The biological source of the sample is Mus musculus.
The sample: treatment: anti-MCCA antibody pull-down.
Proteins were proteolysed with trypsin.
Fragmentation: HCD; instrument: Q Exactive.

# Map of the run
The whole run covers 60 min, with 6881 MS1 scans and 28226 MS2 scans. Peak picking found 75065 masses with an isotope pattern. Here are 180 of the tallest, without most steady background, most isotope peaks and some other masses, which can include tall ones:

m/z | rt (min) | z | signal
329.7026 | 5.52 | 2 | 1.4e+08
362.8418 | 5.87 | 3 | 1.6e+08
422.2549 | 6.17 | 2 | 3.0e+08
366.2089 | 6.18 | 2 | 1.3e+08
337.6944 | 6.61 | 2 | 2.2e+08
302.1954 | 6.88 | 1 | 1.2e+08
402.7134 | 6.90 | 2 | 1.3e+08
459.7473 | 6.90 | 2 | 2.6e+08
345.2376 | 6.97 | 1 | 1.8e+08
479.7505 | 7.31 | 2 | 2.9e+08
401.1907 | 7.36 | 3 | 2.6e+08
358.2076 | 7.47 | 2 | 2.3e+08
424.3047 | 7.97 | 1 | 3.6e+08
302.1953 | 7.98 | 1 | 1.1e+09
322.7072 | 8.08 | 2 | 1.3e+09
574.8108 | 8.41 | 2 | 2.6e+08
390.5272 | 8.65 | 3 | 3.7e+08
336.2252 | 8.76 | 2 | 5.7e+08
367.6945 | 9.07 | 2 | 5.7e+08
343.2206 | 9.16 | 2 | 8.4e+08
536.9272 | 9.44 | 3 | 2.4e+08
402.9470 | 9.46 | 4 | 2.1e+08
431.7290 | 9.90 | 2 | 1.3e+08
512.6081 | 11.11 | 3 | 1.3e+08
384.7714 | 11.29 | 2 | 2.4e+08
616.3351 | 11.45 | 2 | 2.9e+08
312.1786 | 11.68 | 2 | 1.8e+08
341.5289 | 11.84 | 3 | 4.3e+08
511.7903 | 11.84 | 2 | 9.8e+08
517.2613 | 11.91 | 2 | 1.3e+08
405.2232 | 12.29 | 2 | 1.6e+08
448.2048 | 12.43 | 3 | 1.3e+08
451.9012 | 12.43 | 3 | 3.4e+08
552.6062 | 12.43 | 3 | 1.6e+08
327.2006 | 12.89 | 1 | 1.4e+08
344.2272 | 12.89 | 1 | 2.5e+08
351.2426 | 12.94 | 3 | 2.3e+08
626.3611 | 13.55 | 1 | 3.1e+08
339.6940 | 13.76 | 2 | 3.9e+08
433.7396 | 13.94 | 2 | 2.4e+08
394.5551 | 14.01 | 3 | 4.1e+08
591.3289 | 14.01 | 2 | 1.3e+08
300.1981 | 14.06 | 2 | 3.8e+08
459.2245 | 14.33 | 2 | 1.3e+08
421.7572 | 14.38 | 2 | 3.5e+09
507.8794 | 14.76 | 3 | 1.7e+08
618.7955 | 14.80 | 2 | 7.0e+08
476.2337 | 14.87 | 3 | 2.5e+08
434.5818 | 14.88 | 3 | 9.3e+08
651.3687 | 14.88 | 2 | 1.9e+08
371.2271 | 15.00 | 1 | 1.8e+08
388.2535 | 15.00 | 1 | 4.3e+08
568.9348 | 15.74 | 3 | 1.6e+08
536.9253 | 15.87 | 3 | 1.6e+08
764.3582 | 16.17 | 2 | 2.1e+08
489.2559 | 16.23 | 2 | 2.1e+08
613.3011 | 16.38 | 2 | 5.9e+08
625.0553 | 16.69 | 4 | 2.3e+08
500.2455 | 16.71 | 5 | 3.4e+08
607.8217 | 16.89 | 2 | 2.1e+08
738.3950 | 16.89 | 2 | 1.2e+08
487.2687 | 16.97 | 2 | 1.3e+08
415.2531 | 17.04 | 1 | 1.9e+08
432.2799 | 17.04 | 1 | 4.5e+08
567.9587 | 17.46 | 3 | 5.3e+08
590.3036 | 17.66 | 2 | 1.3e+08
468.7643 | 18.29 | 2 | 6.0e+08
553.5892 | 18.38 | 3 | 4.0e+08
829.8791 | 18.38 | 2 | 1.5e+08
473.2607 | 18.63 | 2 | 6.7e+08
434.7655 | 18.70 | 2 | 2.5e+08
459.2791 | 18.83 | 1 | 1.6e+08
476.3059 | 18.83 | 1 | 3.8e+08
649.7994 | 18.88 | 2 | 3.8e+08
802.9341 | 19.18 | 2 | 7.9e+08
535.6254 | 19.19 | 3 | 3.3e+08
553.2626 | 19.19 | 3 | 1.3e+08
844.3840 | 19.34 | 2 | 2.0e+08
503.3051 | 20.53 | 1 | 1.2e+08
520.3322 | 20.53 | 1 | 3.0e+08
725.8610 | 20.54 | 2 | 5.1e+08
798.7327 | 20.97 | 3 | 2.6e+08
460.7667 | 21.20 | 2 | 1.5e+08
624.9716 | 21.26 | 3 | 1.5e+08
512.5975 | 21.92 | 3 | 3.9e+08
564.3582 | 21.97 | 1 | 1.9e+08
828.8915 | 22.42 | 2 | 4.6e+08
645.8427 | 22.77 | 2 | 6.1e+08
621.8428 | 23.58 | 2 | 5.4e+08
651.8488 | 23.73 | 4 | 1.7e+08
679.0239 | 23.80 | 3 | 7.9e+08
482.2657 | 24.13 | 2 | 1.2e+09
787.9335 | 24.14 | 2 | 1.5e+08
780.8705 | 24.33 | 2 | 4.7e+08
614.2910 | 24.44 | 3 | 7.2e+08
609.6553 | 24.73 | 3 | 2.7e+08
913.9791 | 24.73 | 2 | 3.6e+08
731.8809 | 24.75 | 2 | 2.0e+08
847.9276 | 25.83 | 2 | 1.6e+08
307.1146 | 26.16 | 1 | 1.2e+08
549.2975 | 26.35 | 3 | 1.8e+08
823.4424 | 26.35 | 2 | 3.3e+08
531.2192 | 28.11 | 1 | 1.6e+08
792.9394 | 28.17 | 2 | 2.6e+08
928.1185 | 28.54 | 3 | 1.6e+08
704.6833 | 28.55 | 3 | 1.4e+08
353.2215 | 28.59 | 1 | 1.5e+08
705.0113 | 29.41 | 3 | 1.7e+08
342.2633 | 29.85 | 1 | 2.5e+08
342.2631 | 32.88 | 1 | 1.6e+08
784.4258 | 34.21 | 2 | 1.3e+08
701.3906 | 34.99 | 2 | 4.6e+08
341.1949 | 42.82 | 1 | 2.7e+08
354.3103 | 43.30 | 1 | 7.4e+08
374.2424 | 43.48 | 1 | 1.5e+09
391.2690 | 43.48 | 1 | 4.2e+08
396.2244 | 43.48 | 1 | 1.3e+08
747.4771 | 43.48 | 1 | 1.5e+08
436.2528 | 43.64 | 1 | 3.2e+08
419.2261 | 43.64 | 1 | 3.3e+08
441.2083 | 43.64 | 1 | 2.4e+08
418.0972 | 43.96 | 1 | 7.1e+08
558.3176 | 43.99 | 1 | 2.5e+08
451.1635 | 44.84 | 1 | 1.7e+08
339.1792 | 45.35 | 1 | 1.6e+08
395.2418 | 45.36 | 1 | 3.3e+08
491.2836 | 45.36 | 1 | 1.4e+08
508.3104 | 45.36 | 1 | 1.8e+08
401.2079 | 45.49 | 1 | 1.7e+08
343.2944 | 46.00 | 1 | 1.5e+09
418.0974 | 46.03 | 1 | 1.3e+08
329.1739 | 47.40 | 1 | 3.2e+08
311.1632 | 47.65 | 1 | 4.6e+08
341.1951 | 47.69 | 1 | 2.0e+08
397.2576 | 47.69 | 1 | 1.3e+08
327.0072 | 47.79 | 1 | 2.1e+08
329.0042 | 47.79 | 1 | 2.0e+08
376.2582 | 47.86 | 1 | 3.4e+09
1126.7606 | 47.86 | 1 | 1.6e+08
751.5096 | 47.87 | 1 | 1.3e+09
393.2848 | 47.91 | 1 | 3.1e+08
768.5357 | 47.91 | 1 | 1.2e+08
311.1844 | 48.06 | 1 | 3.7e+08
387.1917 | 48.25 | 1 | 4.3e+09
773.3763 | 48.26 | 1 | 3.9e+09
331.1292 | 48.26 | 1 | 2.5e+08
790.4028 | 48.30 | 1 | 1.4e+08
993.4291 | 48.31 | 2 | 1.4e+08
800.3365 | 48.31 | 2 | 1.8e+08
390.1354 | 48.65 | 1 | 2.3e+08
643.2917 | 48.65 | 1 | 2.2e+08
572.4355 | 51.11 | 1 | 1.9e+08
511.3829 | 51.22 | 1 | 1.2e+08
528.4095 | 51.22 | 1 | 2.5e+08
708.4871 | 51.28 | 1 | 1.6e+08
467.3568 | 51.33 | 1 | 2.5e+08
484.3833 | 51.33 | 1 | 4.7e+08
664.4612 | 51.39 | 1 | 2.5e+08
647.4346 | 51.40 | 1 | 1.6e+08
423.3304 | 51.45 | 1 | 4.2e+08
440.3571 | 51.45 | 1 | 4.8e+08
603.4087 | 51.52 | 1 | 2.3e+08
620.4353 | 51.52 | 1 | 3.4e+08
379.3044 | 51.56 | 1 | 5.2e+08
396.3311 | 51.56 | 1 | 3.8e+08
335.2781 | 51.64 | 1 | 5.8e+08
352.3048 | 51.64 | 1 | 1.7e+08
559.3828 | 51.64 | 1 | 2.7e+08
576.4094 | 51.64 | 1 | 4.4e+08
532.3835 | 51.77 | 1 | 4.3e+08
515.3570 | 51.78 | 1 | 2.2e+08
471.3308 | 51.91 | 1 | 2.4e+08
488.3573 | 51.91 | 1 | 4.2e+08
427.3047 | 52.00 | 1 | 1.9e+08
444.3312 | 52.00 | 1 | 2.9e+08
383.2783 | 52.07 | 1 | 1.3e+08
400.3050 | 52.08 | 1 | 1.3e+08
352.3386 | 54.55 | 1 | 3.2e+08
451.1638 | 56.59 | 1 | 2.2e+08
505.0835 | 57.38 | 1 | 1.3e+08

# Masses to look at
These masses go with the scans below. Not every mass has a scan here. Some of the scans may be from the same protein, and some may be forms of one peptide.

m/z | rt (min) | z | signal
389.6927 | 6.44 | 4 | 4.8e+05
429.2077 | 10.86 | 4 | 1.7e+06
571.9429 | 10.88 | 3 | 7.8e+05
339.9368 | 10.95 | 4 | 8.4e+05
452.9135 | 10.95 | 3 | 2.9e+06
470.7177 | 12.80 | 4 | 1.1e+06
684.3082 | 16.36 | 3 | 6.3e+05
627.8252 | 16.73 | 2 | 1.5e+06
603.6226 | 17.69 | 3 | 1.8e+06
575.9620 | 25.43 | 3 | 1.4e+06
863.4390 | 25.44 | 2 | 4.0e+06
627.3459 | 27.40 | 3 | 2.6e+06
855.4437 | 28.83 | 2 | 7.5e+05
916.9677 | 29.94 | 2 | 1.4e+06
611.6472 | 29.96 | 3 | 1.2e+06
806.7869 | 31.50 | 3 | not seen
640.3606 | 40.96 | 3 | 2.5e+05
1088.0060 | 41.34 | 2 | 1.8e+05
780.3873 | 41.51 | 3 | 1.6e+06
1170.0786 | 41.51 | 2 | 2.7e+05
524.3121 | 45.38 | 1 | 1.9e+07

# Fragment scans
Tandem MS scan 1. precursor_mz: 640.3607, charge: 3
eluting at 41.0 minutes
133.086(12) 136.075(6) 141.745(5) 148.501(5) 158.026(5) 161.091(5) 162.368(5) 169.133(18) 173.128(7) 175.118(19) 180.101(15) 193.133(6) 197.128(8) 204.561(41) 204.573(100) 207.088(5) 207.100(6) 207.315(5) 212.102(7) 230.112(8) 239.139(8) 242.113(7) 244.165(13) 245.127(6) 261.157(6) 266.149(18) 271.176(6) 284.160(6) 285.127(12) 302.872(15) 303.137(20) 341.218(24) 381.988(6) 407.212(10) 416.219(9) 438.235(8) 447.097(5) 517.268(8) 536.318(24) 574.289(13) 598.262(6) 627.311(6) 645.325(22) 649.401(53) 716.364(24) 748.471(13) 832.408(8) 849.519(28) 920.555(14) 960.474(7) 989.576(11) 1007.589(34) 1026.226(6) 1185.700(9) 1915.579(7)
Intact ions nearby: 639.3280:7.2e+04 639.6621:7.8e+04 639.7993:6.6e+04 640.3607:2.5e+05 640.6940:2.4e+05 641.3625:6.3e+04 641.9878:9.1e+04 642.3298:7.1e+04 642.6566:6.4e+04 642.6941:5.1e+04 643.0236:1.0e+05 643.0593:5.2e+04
Possible peptides:
  [Acetyl]-LM[Oxidation]ITGAAPVSATVLTFLR	strong, 90%
From: Long-chain-fatty-acid--CoA ligase 1 (Acsl1, P41216)
Ion assignments:
ion	m/z
y1 +R	175.12
y4 +TFL	536.32
y5 +L	649.40
y6 +V	748.47
y7 +T	849.52
y8 +A	920.56
y9 +S	1007.59
b2 +[Acetyl]-LM[Oxidation]	303.14
b3 +I	416.22
b4 +T	517.27
b5 +G	574.29
b6 +A	645.33
b7 +A	716.36
y2-NH3	271.18
y9-H2O	989.58
y11-H2O	1185.70
b2-CH4SO	239.14
b2-H2O	285.13
b6-H2O	627.31
int. PV-CO	169.13
int. PV	197.13
int. TGA-H2O	212.10
int. TGA	230.11
int. FL	261.16
int. PVS-H2O	266.15
int. PVS	284.16

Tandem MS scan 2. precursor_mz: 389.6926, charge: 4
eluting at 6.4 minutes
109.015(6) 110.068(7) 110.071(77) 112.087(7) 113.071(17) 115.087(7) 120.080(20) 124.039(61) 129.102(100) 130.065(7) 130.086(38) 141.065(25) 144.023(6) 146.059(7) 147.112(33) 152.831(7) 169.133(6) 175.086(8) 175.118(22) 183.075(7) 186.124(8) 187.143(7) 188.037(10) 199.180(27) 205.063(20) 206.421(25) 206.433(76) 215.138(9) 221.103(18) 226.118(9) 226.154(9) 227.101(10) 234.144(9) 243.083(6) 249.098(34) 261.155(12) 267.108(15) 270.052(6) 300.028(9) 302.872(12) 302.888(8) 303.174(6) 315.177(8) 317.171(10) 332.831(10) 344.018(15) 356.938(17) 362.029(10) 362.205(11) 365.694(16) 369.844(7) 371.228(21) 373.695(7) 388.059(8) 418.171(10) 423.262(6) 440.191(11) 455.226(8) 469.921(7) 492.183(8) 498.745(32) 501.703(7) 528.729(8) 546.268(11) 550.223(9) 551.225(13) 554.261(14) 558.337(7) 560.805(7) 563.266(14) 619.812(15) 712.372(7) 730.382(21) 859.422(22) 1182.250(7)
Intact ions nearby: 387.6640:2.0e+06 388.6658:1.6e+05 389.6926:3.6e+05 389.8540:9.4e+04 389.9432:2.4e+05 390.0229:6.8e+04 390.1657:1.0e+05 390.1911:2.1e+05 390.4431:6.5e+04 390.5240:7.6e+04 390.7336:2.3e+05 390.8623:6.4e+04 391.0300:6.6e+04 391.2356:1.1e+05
Possible peptides:
  GM[Oxidation]IIEHEGDRPASK	very strong, 99%
From: Sodium/calcium exchanger 1 (Slc8a1, P70414)
Ion assignments:
ion	m/z
y1 +K	147.11
y2 +S	234.14
y5 +RPA	558.34
y7 +GD	730.38
y7++	365.69
y8 +E	859.42
y9++ +H	498.75
y9+++	332.83
y10++ +E	563.27
y11++ +I	619.81
b2 +GM[Oxidation]	205.06
y1-H2O	129.10
y1-NH3	130.09
y7-H2O	712.37
y10-H2O++	554.26
b2-CH4SO	141.07
precursor-CH4SO++++	373.70
H immonium	110.07
R-NH3 immonium	112.09

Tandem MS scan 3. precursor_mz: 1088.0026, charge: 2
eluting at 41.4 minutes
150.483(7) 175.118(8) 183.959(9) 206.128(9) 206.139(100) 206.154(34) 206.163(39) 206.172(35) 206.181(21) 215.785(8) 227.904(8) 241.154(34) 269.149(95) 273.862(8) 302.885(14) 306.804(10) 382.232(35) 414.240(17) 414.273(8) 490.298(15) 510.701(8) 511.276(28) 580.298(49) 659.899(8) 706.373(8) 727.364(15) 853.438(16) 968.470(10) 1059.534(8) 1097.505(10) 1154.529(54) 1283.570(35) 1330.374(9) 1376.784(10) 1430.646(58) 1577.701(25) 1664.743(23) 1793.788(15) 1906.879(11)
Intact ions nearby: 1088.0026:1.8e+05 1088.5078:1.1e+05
Possible peptides:
  [Delta:H(2)C(2)]-IEIESFFEGEDFSETLTR	strong, 85%
From: Endoplasmic reticulum chaperone BiP (Hspa5, P20029)
Ion assignments:
ion	m/z
y1 +R	175.12
y4 +TLT	490.30
y6 +SE	706.37
y7 +F	853.44
y8 +D	968.47
y9 +E	1097.51
y10 +G	1154.53
y11 +E	1283.57
y12 +F	1430.65
y13 +F	1577.70
y14 +S	1664.74
y15 +E	1793.79
y16 +I	1906.88
b2 +[Delta:H(2)C(2)]-IE	269.15
b3 +I	382.23
b4 +E	511.28
b5-H2O	580.30
b6-H2O	727.36
a2	241.15

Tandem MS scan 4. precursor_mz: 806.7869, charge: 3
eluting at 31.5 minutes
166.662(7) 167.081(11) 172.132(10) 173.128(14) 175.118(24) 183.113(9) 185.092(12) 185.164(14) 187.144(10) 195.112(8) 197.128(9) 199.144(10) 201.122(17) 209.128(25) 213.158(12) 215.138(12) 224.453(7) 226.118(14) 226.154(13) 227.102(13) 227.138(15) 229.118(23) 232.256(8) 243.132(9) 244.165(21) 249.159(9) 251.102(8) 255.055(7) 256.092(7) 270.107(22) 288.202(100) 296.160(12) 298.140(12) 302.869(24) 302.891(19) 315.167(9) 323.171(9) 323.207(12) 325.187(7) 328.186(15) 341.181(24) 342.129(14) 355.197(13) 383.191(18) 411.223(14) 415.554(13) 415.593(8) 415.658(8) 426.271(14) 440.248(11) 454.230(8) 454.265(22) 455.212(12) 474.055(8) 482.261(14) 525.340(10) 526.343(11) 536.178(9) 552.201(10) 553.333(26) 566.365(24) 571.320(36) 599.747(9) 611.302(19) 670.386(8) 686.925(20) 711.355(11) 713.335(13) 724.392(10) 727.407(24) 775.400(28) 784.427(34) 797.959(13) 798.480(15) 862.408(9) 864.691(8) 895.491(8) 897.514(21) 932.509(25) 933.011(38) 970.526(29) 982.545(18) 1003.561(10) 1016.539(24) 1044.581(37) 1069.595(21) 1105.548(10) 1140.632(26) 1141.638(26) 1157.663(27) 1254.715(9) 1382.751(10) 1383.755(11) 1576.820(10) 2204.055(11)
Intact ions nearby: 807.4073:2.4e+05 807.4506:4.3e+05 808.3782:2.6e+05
Possible peptides:
  ARDIVPGDIVE[Methyl]VAVGDKVPADIR	weak, 45%
  ARDIVPGDIVE[Methyl]VAVGDKVPADLR	weak, 45%
These differ only by I and L, which have the same mass.
From: Sarcoplasmic/endoplasmic reticulum calcium ATPase 1 (Atp2a1, Q8R429) (or a close relative)
Ion assignments (first sequence):
ion	m/z
y1 +R	175.12
y2 +I	288.20
y5 +PAD	571.32
y6 +V	670.39
y7 +K	798.48
y9 +GD	970.53
y10 +V	1069.60
y11 +A	1140.63
y13 +E[Methyl]V	1382.75
y15++ +IV	797.96
y18++ +PGD	932.51
y8-H2O	895.49
int. PGD	270.11
int. DIV	328.19
int. PGDI	383.19
int. DKVP	440.25
int. PGDIV	482.26
y18++ 13C	933.01
y11 13C	1141.64
y13 13C	1383.76

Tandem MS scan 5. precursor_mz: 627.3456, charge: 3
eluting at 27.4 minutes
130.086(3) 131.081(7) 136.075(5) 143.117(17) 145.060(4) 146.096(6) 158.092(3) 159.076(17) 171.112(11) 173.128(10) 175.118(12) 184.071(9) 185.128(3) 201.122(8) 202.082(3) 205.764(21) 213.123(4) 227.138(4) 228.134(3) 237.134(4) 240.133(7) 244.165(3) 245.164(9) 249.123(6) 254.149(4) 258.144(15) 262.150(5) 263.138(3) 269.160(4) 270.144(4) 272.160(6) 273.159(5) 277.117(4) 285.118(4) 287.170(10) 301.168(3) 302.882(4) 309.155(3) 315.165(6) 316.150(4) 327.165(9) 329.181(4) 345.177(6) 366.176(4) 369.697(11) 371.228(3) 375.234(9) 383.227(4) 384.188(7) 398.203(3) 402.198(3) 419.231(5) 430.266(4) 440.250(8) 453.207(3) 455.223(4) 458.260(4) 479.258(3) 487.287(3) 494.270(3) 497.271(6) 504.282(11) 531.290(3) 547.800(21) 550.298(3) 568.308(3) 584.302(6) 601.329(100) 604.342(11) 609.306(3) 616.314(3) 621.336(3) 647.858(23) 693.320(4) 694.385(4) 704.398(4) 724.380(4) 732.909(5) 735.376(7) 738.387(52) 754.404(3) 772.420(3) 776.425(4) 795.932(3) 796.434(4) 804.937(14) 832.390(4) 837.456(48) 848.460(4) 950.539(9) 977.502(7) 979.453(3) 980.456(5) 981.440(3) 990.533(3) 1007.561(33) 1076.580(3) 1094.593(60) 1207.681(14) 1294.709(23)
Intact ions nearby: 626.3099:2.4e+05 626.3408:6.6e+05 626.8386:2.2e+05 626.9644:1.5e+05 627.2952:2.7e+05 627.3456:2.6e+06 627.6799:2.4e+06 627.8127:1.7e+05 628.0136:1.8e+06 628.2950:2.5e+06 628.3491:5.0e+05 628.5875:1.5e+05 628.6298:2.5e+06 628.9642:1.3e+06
Possible peptides:
  TGIGSGLSLSGIVHPELSR	very strong, 99%
From: Very long-chain specific acyl-CoA dehydrogenase, mitochondrial (Acadvl, P50544)
Ion assignments:
ion	m/z
y1 +R	175.12
y2 +S	262.15
y3 +L	375.23
y4 +E	504.28
y5 +P	601.33
y5++	301.17
y6 +H	738.39
y6++	369.70
y7 +V	837.46
y7++	419.23
y8 +I	950.54
y9 +G	1007.56
y10 +S	1094.59
y10++	547.80
y11 +L	1207.68
y11++	604.34
y12 +S	1294.71
y12++	647.86
y13++ +L	704.40
y14++ +G	732.91
y15++ +S	776.43
y16++ +G	804.94
b2 +TG	159.08
b3 +I	272.16
b4 +G	329.18
y1-NH3	158.09
y5-NH3	584.30
y9-NH3	990.53
y10-H2O	1076.58
y16-H2O++	795.93
b3-H2O	254.15
b5-H2O	398.20
b6-H2O	455.22
b7-H2O	568.31
a2	131.08
a3	244.17
precursor-H2O+++	621.34
int. GI-CO	143.12
int. GS	145.06
int. GI	171.11
int. LS-CO	173.13
int. GSG-H2O	184.07
int. LS	201.12
int. GSG	202.08
int. GIG	228.13
int. VH	237.13
int. IGS-H2O	240.13
int. IGS	258.14
int. GIGS	315.17
int. SGLS	345.18
int. GLSL	371.23
y16-H2O++ 13C	796.43
Further peaks fit a co-eluting peptide: FEELNADLFR [z=2] - b2 277.12, y4 550.30, y6 735.38, y7 848.46, y8 977.50

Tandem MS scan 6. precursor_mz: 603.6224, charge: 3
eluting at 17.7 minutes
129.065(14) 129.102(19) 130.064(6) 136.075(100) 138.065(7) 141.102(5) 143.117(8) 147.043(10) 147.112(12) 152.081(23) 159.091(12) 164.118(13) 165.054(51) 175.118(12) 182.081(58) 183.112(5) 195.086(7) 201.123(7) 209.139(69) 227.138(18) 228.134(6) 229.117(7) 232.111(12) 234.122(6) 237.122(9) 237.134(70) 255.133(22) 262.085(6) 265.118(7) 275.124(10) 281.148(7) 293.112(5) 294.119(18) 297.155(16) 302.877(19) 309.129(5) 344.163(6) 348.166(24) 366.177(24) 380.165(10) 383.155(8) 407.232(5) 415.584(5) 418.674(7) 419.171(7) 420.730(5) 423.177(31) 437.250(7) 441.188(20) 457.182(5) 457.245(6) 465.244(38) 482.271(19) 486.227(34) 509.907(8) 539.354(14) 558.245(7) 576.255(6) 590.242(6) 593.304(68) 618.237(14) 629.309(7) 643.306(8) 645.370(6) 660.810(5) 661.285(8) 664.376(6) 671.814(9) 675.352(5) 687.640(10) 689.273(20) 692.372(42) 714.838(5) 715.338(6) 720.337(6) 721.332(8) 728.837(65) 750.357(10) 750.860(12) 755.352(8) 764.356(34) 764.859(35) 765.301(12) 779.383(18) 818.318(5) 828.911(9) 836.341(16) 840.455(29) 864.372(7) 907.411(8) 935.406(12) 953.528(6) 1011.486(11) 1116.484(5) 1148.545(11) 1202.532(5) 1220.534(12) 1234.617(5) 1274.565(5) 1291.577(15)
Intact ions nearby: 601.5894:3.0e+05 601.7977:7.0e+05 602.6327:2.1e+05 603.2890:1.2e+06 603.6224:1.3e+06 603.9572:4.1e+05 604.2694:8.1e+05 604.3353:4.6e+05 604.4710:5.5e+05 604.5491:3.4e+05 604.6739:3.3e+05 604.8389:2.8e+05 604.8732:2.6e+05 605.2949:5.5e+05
Possible peptides: unassigned

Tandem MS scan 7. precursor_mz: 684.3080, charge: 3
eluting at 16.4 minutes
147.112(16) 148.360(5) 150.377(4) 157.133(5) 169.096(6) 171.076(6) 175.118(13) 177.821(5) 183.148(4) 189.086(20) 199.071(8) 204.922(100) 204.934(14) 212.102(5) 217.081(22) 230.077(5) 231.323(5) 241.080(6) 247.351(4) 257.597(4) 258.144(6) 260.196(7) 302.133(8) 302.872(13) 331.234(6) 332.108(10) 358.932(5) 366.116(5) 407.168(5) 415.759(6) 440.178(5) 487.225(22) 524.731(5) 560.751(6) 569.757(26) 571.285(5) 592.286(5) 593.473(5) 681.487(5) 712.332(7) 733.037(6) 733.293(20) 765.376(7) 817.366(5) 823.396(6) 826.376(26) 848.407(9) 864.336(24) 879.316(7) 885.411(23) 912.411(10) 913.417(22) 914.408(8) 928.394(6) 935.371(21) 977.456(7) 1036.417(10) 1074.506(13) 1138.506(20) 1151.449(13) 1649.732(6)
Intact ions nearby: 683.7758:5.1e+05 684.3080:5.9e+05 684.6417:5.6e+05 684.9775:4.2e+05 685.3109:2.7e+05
Possible peptides:
  DNTRPGANSPEM[Oxidation]W[Dioxidation]SEAIK	strong, 85%
From: ATP-dependent RNA helicase DDX1 (Ddx1, Q91VR5)
Ion assignments:
ion	m/z
y1 +K	147.11
y2 +I	260.20
y3 +A	331.23
y6 +W[Dioxidation]SE	765.38
y7 +M[Oxidation]	912.41
y9 +PE	1138.51
y9++	569.76
b2 +DN	230.08
b4 +TR	487.23
b7 +PGA	712.33
b8 +N	826.38
b9 +S	913.42
y7-CH4SO	848.41
y8-CH4SO	977.46
y9-CH4SO	1074.51
y9-H2O++	560.75
a9	885.41

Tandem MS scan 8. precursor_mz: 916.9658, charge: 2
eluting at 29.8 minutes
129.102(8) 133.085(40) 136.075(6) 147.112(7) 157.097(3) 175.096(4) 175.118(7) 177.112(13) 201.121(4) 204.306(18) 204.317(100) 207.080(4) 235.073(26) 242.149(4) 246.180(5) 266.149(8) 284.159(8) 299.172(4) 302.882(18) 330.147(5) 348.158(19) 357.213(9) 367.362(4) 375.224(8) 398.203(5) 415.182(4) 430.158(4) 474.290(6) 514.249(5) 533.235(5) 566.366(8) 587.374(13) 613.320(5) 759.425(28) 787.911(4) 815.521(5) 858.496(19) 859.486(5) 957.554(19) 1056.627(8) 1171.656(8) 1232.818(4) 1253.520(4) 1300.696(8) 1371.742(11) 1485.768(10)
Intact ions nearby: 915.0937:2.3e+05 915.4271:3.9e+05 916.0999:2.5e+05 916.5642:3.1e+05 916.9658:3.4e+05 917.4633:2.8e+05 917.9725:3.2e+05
Possible peptides:
  M[Oxidation]SINAEDVVVGDLVEVK	very strong, 99%
From: Sodium/potassium-transporting ATPase subunit alpha-1 (Atp1a1, Q8VDN2)
Ion assignments:
ion	m/z
y1 +K	147.11
y2 +V	246.18
y3 +E	375.22
y4 +V	474.29
y5 +L	587.37
y7 +GD	759.43
y8 +V	858.50
y9 +V	957.55
y10 +V	1056.63
y11 +D	1171.66
y12 +E	1300.70
y13 +A	1371.74
y14 +N	1485.77
b2 +M[Oxidation]S	235.07
b3 +I	348.16
b5 +NA	533.24
y1-H2O	129.10
y3-H2O	357.21
b3-CH4SO	284.16
b3-H2O	330.15
b4-CH4SO	398.20
a2	207.08
int. VG	157.10
int. SI	201.12
int. INA	299.17
int. AEDV	415.18
int. NAED	430.16

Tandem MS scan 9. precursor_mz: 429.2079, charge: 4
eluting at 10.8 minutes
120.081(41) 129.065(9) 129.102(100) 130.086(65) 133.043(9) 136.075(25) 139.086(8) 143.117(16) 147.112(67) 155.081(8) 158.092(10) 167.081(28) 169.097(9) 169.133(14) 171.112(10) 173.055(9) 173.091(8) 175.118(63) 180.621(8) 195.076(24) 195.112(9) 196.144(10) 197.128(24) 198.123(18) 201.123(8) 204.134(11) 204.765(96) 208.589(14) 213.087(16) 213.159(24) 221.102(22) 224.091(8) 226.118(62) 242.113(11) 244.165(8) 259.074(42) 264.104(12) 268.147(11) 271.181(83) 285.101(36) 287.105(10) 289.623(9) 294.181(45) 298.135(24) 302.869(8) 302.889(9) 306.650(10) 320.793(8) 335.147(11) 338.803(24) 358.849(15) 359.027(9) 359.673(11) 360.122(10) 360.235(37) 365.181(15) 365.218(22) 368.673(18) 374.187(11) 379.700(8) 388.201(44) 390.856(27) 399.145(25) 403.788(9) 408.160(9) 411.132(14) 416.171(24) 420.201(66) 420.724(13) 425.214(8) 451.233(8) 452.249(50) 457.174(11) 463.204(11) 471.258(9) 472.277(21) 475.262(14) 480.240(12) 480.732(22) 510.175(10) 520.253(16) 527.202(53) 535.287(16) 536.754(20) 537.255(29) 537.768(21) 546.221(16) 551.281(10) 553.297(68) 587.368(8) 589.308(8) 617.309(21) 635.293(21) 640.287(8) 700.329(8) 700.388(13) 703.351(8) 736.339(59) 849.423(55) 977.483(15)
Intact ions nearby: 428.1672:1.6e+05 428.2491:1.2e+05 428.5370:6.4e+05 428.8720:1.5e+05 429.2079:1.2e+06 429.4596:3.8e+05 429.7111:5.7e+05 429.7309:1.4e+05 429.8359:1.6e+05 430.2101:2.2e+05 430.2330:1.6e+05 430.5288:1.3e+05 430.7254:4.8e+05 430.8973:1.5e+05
Possible peptides:
  M[Oxidation]HNQIPQITC[Carbamidomethyl]DGKR	very strong, 99%
From: ATP-dependent RNA helicase DDX1 (Ddx1, Q91VR5)
Ion assignments:
ion	m/z
y1 +R	175.12
y3 +GK	360.24
y3++	180.62
y4 +D	475.26
y5 +C[Carbamidomethyl]	635.29
y6 +T	736.34
y6++	368.67
y7 +I	849.42
y7++	425.21
y8 +Q	977.48
y9++ +P	537.77
y9+++	358.85
b2 +M[Oxidation]H	285.10
b3 +N	399.15
b4 +Q	527.20
b4++	264.10
b5 +I	640.29
y1-NH3	158.09
y8-H2O++	480.24
b2-CH4SO	221.10
b3-CH4SO	335.15
b4-CH4SO	463.20
b4-NH3	510.18
C(cam) immonium	133.04

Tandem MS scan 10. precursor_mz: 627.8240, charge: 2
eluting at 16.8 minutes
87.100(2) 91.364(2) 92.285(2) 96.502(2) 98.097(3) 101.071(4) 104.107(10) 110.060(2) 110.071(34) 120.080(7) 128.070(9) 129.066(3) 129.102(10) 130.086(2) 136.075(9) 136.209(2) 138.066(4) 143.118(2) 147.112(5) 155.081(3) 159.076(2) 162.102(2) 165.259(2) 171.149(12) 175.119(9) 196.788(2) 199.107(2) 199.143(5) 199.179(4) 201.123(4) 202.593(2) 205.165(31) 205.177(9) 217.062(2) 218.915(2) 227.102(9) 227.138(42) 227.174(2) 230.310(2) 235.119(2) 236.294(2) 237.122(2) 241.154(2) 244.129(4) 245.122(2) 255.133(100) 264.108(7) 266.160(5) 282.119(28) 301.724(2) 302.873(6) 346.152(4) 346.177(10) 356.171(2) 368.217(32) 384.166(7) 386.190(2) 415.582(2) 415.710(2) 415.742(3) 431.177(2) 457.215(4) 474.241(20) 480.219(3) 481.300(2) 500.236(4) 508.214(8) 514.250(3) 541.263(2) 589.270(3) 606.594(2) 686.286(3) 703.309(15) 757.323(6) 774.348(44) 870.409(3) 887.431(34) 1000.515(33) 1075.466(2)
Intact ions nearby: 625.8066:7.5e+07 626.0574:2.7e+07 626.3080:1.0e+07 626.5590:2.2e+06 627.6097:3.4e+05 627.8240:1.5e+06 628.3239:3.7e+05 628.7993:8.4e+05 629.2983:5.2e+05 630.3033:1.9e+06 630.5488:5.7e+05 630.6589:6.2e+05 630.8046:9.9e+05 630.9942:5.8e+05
Possible peptides:
  [Delta:H(2)C(2)]-VEIIANDQGNR	strong, 85%
From: Endoplasmic reticulum chaperone BiP (Hspa5, P20029) (or a close relative)
Ion assignments:
ion	m/z
y1 +R	175.12
y4 +QGN	474.24
y5 +D	589.27
y6 +N	703.31
y7 +A	774.35
y8 +I	887.43
y9 +I	1000.52
b2 +[Delta:H(2)C(2)]-VE	255.13
b3 +I	368.22
b4 +I	481.30
y4-NH3	457.22
y6-NH3	686.29
y7-NH3	757.32
y8-NH3	870.41
b2-H2O	237.12
a1	98.10
a2	227.14
int. II-CO	199.18
int. II	227.17
Q immonium	101.07

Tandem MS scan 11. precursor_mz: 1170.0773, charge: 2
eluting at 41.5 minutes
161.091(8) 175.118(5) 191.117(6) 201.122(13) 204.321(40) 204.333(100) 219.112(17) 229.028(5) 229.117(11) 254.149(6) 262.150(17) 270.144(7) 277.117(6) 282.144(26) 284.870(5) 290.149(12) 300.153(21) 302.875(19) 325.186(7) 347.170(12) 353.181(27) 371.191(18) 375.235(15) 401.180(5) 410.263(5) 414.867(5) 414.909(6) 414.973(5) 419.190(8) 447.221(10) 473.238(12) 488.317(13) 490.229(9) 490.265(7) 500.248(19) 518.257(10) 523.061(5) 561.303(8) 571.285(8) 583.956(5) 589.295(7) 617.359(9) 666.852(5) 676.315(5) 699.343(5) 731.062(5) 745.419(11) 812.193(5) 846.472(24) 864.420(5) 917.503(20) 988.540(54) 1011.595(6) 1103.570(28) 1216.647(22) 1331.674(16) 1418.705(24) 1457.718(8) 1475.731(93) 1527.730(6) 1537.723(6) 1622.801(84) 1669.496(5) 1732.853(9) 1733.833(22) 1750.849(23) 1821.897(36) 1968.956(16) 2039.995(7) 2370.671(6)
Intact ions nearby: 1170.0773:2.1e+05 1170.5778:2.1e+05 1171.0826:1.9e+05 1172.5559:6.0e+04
Possible peptides:
  EVAAFAQFGSDLDAATQQ[Deamidated]LLSR	strong, 95%
From: ATP synthase F(1) complex subunit alpha, mitochondrial (Atp5f1a, Q03265)
Ion assignments:
ion	m/z
y1 +R	175.12
y2 +S	262.15
y3 +L	375.24
y4 +L	488.32
y5 +Q[Deamidated]	617.36
y6 +Q	745.42
y7 +T	846.47
y8 +A	917.50
y9 +A	988.54
y10 +D	1103.57
y11 +L	1216.65
y12 +D	1331.67
y13 +S	1418.71
y14 +G	1475.73
y15 +F	1622.80
y16 +Q	1750.85
y17 +A	1821.90
y18 +F	1968.96
y19 +A	2040.00
b2 +EV	229.12
b3 +A	300.15
b4 +A	371.19
b5 +F	518.26
b6 +A	589.30
b8 +QF	864.42
y14-H2O	1457.72
y16-H2O	1732.85
y16-NH3	1733.83
b3-H2O	282.14
b4-H2O	353.18
b5-H2O	500.25
b6-H2O	571.29
b7-H2O	699.34
a2	201.12
a5	490.27
a6	561.30
int. AF-CO	191.12
int. AF	219.11
int. AAF	290.15
int. FAQ	347.17

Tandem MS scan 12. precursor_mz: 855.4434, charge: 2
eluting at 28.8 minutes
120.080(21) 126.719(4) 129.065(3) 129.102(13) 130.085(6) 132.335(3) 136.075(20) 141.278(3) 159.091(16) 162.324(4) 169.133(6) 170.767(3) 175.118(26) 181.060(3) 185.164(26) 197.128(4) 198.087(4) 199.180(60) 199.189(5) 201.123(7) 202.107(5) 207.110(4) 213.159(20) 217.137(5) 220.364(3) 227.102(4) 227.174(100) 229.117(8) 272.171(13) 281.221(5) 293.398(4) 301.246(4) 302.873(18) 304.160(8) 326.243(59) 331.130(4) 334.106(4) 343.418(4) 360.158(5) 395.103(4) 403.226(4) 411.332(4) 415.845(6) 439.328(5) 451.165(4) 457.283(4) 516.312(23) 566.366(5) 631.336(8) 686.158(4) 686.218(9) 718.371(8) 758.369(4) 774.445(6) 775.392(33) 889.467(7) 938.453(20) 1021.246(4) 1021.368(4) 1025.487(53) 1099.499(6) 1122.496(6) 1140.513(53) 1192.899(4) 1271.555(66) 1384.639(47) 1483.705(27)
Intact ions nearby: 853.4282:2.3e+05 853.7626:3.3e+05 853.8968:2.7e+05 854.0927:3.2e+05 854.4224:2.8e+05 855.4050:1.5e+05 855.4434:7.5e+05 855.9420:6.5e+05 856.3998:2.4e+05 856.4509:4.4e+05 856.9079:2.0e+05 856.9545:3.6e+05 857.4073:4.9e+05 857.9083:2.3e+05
Possible peptides:
  IIVIMDSYGSDLVER	very strong, 99%
From: Long-chain-fatty-acid--CoA ligase 1 (Acsl1, P41216)
Ion assignments:
ion	m/z
y1 +R	175.12
y2 +E	304.16
y3 +V	403.23
y4 +L	516.31
y5 +D	631.34
y6 +S	718.37
y7 +G	775.39
y8 +Y	938.45
y9 +S	1025.49
y10 +D	1140.51
y11 +M	1271.56
y12 +I	1384.64
y13 +V	1483.71
b2 +II	227.17
b3 +V	326.24
b4 +I	439.33
y7-NH3	758.37
y10-H2O	1122.50
a2	199.18
a4	411.33
int. IV-CO	185.16
int. DL-CO	201.12
int. IV	213.16
int. DL	229.12
int. MDS	334.11
int. IMD	360.16
int. IVIM	457.28
Y immonium	136.08

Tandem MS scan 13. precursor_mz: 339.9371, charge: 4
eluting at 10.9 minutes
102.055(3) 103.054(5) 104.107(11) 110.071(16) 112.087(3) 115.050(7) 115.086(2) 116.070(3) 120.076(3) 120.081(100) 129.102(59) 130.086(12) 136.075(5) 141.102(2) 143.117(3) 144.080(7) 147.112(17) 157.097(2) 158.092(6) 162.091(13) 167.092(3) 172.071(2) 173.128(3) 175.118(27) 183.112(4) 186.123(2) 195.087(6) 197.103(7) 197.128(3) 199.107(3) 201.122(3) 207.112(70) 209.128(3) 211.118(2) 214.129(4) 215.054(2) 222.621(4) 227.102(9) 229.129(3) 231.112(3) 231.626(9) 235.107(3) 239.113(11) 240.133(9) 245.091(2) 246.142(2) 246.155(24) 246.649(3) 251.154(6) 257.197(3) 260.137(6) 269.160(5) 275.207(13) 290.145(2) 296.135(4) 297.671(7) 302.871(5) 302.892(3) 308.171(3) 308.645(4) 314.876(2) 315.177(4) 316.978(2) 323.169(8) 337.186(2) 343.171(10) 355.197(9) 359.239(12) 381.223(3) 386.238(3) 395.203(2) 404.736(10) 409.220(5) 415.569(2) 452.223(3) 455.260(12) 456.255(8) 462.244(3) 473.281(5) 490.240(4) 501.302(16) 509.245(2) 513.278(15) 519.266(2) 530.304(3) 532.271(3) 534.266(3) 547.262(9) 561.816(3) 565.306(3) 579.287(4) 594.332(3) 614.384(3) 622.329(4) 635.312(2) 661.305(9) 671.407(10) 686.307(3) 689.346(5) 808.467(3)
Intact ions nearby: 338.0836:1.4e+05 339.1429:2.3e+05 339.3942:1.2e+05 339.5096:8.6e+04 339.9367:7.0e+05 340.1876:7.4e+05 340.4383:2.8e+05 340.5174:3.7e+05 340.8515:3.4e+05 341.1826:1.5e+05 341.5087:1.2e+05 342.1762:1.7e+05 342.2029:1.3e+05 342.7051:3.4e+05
Possible peptides:
  SFGGVTHGLPEKK	very strong, 99%
From: Very long-chain specific acyl-CoA dehydrogenase, mitochondrial (Acadvl, P50544)
Ion assignments:
ion	m/z
y1 +K	147.11
y2 +K	275.21
y4 +PE	501.30
y4++	251.15
y5 +L	614.38
y6 +G	671.41
y7 +H	808.47
y7++	404.74
y8++ +T	455.26
y11++ +GGV	561.82
b2 +SF	235.11
y1-H2O	129.10
y1-NH3	130.09
y2-H2O	257.20
y3-H2O	386.24
a2	207.11
int. THG	296.14
int. HGL	308.17
int. PEK-H2O	337.19
int. PEK	355.20
int. GVTH	395.20
int. THGL	409.22
E immonium	102.06
H immonium	110.07
F immonium	120.08
Further peaks fit a co-eluting peptide: GREFGNLAR [z=3] - y1 175.12, b2 214.13, y2 246.16, b3 343.17, y3 359.24, y4 473.28, b4 490.24, y5 530.30, b5 547.26, b6 661.31

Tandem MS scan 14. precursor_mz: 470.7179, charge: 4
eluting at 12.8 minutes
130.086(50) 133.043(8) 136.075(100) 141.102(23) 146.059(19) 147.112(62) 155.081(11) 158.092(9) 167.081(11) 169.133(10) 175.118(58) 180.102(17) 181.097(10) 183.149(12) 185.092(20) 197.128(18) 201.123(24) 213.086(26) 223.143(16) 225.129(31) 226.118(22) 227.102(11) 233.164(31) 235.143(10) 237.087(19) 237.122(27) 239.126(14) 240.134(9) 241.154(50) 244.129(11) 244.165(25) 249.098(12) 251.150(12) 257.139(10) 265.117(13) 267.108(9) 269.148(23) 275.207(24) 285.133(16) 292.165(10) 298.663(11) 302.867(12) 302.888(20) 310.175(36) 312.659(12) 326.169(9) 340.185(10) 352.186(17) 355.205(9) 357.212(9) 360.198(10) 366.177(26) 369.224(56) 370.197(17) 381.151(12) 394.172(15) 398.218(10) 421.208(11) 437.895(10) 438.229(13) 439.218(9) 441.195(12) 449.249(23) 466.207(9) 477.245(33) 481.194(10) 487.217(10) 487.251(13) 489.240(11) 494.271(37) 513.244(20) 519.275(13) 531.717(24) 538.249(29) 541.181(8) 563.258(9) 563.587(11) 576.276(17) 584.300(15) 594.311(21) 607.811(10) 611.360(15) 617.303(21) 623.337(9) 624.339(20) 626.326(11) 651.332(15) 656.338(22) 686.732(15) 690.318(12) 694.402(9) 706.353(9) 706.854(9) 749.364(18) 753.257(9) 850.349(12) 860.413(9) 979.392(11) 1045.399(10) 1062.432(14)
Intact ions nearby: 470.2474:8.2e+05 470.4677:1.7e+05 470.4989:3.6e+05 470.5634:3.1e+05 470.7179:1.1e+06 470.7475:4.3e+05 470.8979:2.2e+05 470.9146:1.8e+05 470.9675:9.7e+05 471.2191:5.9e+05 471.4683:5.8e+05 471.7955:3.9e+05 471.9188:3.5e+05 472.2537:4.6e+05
Possible peptides:
  KDLHFLM[Oxidation]EC[Carbamidomethyl]NHEYK	very strong, 99%
From: Sorting nexin-9 (Snx9, Q91VH2)
Ion assignments:
ion	m/z
y1 +K	147.11
y2 +Y	310.18
y3 +E	439.22
y4 +H	576.28
y5 +N	690.32
y6 +C[Carbamidomethyl]	850.35
y7 +E	979.39
b2 +KD	244.13
b3 +L	357.21
b4 +H	494.27
y1-NH3	130.09
y2-H2O	292.17
y3-H2O	421.21
y7-H2O++	481.19
y8-CH4SO	1062.43
b2-H2O	226.12
b2-NH3	227.10
b3-NH3	340.19
b4-NH3	477.25
b4-NH3++	239.13
b5-NH3++	312.66
int. DLH	366.18
int. NHE	381.15
int. LHF	398.22
int. DLHF	513.24
int. EC[Carbamidomethyl]NH	541.18
C(cam) immonium	133.04
Y immonium	136.08

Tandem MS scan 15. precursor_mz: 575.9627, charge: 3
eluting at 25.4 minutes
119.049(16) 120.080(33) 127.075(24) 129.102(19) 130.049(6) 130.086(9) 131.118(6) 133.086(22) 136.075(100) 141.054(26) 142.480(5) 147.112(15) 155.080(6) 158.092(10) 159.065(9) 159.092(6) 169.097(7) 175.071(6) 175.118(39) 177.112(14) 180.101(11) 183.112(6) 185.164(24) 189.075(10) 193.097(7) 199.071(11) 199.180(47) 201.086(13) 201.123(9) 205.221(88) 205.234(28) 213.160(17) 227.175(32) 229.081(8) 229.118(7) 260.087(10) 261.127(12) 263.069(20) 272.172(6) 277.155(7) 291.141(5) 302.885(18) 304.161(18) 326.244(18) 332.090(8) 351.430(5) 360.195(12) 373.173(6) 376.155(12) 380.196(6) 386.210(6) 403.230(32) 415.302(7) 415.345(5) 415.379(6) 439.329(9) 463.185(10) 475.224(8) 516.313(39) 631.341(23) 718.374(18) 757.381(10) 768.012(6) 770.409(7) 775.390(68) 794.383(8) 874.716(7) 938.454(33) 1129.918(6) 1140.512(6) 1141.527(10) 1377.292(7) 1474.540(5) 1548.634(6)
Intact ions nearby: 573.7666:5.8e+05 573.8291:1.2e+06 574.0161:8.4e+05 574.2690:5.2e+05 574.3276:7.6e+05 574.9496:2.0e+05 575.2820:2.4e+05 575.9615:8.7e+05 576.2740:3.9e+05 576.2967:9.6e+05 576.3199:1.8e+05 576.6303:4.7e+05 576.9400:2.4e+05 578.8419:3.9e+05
Relative to scan 12, this peptide measures about 15.99 Da heavier. Recurring here: that scan's y2, y3, y4, y5, y6, y7, y8 and y10.
Possible peptides:
  IIVIM[Oxidation]DSYGSDLVER	very strong, 99%
From: Long-chain-fatty-acid--CoA ligase 1 (Acsl1, P41216)
Ion assignments:
ion	m/z
y1 +R	175.12
y2 +E	304.16
y3 +V	403.23
y4 +L	516.31
y5 +D	631.34
y6 +S	718.37
y7 +G	775.39
y8 +Y	938.45
y10 +DS	1140.51
b2 +II	227.18
b3 +V	326.24
b4 +I	439.33
y1-NH3	158.09
y7-H2O	757.38
b7-H2O	770.41
a2	199.18
int. IV-CO	185.16
int. DL-CO	201.12
int. IV	213.16
int. DL	229.12
int. GSD	260.09
int. IM[Oxidation]	261.13
int. M[Oxidation]D	263.07
int. VIM[Oxidation]	360.20
int. GSDL	373.17
int. IM[Oxidation]D	376.16
int. IM[Oxidation]DS	463.19
int. VIM[Oxidation]D	475.22
Y immonium	136.08

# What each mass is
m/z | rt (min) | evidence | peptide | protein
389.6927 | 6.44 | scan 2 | GM[Oxidation]IIEHEGDRPASK | Slc8a1
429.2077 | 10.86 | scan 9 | M[Oxidation]HNQIPQITC[Carbamidomethyl]DGKR | Ddx1
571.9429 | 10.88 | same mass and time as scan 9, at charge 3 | M[Oxidation]HNQIPQITC[Carbamidomethyl]DGKR | Ddx1
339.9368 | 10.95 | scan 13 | SFGGVTHGLPEKK | Acadvl
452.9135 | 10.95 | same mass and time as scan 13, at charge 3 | SFGGVTHGLPEKK | Acadvl
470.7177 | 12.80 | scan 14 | KDLHFLM[Oxidation]EC[Carbamidomethyl]NHEYK | Snx9
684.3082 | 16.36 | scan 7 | DNTRPGANSPEM[Oxidation]W[Dioxidation]SEAIK | Ddx1
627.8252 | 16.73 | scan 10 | [Delta:H(2)C(2)]-VEIIANDQGNR | Hspa5 (or a close relative)
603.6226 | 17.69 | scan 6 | unassigned | -
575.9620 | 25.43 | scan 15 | IIVIM[Oxidation]DSYGSDLVER | Acsl1
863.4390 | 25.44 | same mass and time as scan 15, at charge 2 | IIVIM[Oxidation]DSYGSDLVER | Acsl1
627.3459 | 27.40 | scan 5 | TGIGSGLSLSGIVHPELSR | Acadvl
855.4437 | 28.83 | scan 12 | IIVIMDSYGSDLVER | Acsl1
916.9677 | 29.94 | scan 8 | M[Oxidation]SINAEDVVVGDLVEVK | Atp1a1
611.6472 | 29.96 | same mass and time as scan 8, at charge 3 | M[Oxidation]SINAEDVVVGDLVEVK | Atp1a1
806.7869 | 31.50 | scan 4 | ARDIVPGDIVE[Methyl]VAVGDKVPADIR (I or L uncertain) | Atp2a1 (or a close relative)
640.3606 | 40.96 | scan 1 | [Acetyl]-LM[Oxidation]ITGAAPVSATVLTFLR | Acsl1
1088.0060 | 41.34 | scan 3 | [Delta:H(2)C(2)]-IEIESFFEGEDFSETLTR | Hspa5
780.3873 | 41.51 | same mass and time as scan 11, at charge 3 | EVAAFAQFGSDLDAATQQ[Deamidated]LLSR | Atp5f1a
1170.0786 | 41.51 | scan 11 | EVAAFAQFGSDLDAATQQ[Deamidated]LLSR | Atp5f1a
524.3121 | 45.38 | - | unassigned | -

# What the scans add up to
- Scans 1, 12 and 15: 2 peptides of Long-chain-fatty-acid--CoA ligase 1 (Acsl1, P41216). These scans cover residues 224-238 and 431-448 of its 699 residues.
- Scans 3 and 10: 2 peptides of Endoplasmic reticulum chaperone BiP (Hspa5, P20029). These scans cover residues 51-61 and 308-325 of its 655 residues. 1 of the peptides could also come from a close relative.
- Scans 5 and 13: 2 peptides of Very long-chain specific acyl-CoA dehydrogenase, mitochondrial (Acadvl, P50544). These scans cover residues 288-300 and 514-532 of its 656 residues.
- Scans 7 and 9: 2 peptides of ATP-dependent RNA helicase DDX1 (Ddx1, Q91VR5). These scans cover residues 387-400 and 473-490 of its 740 residues.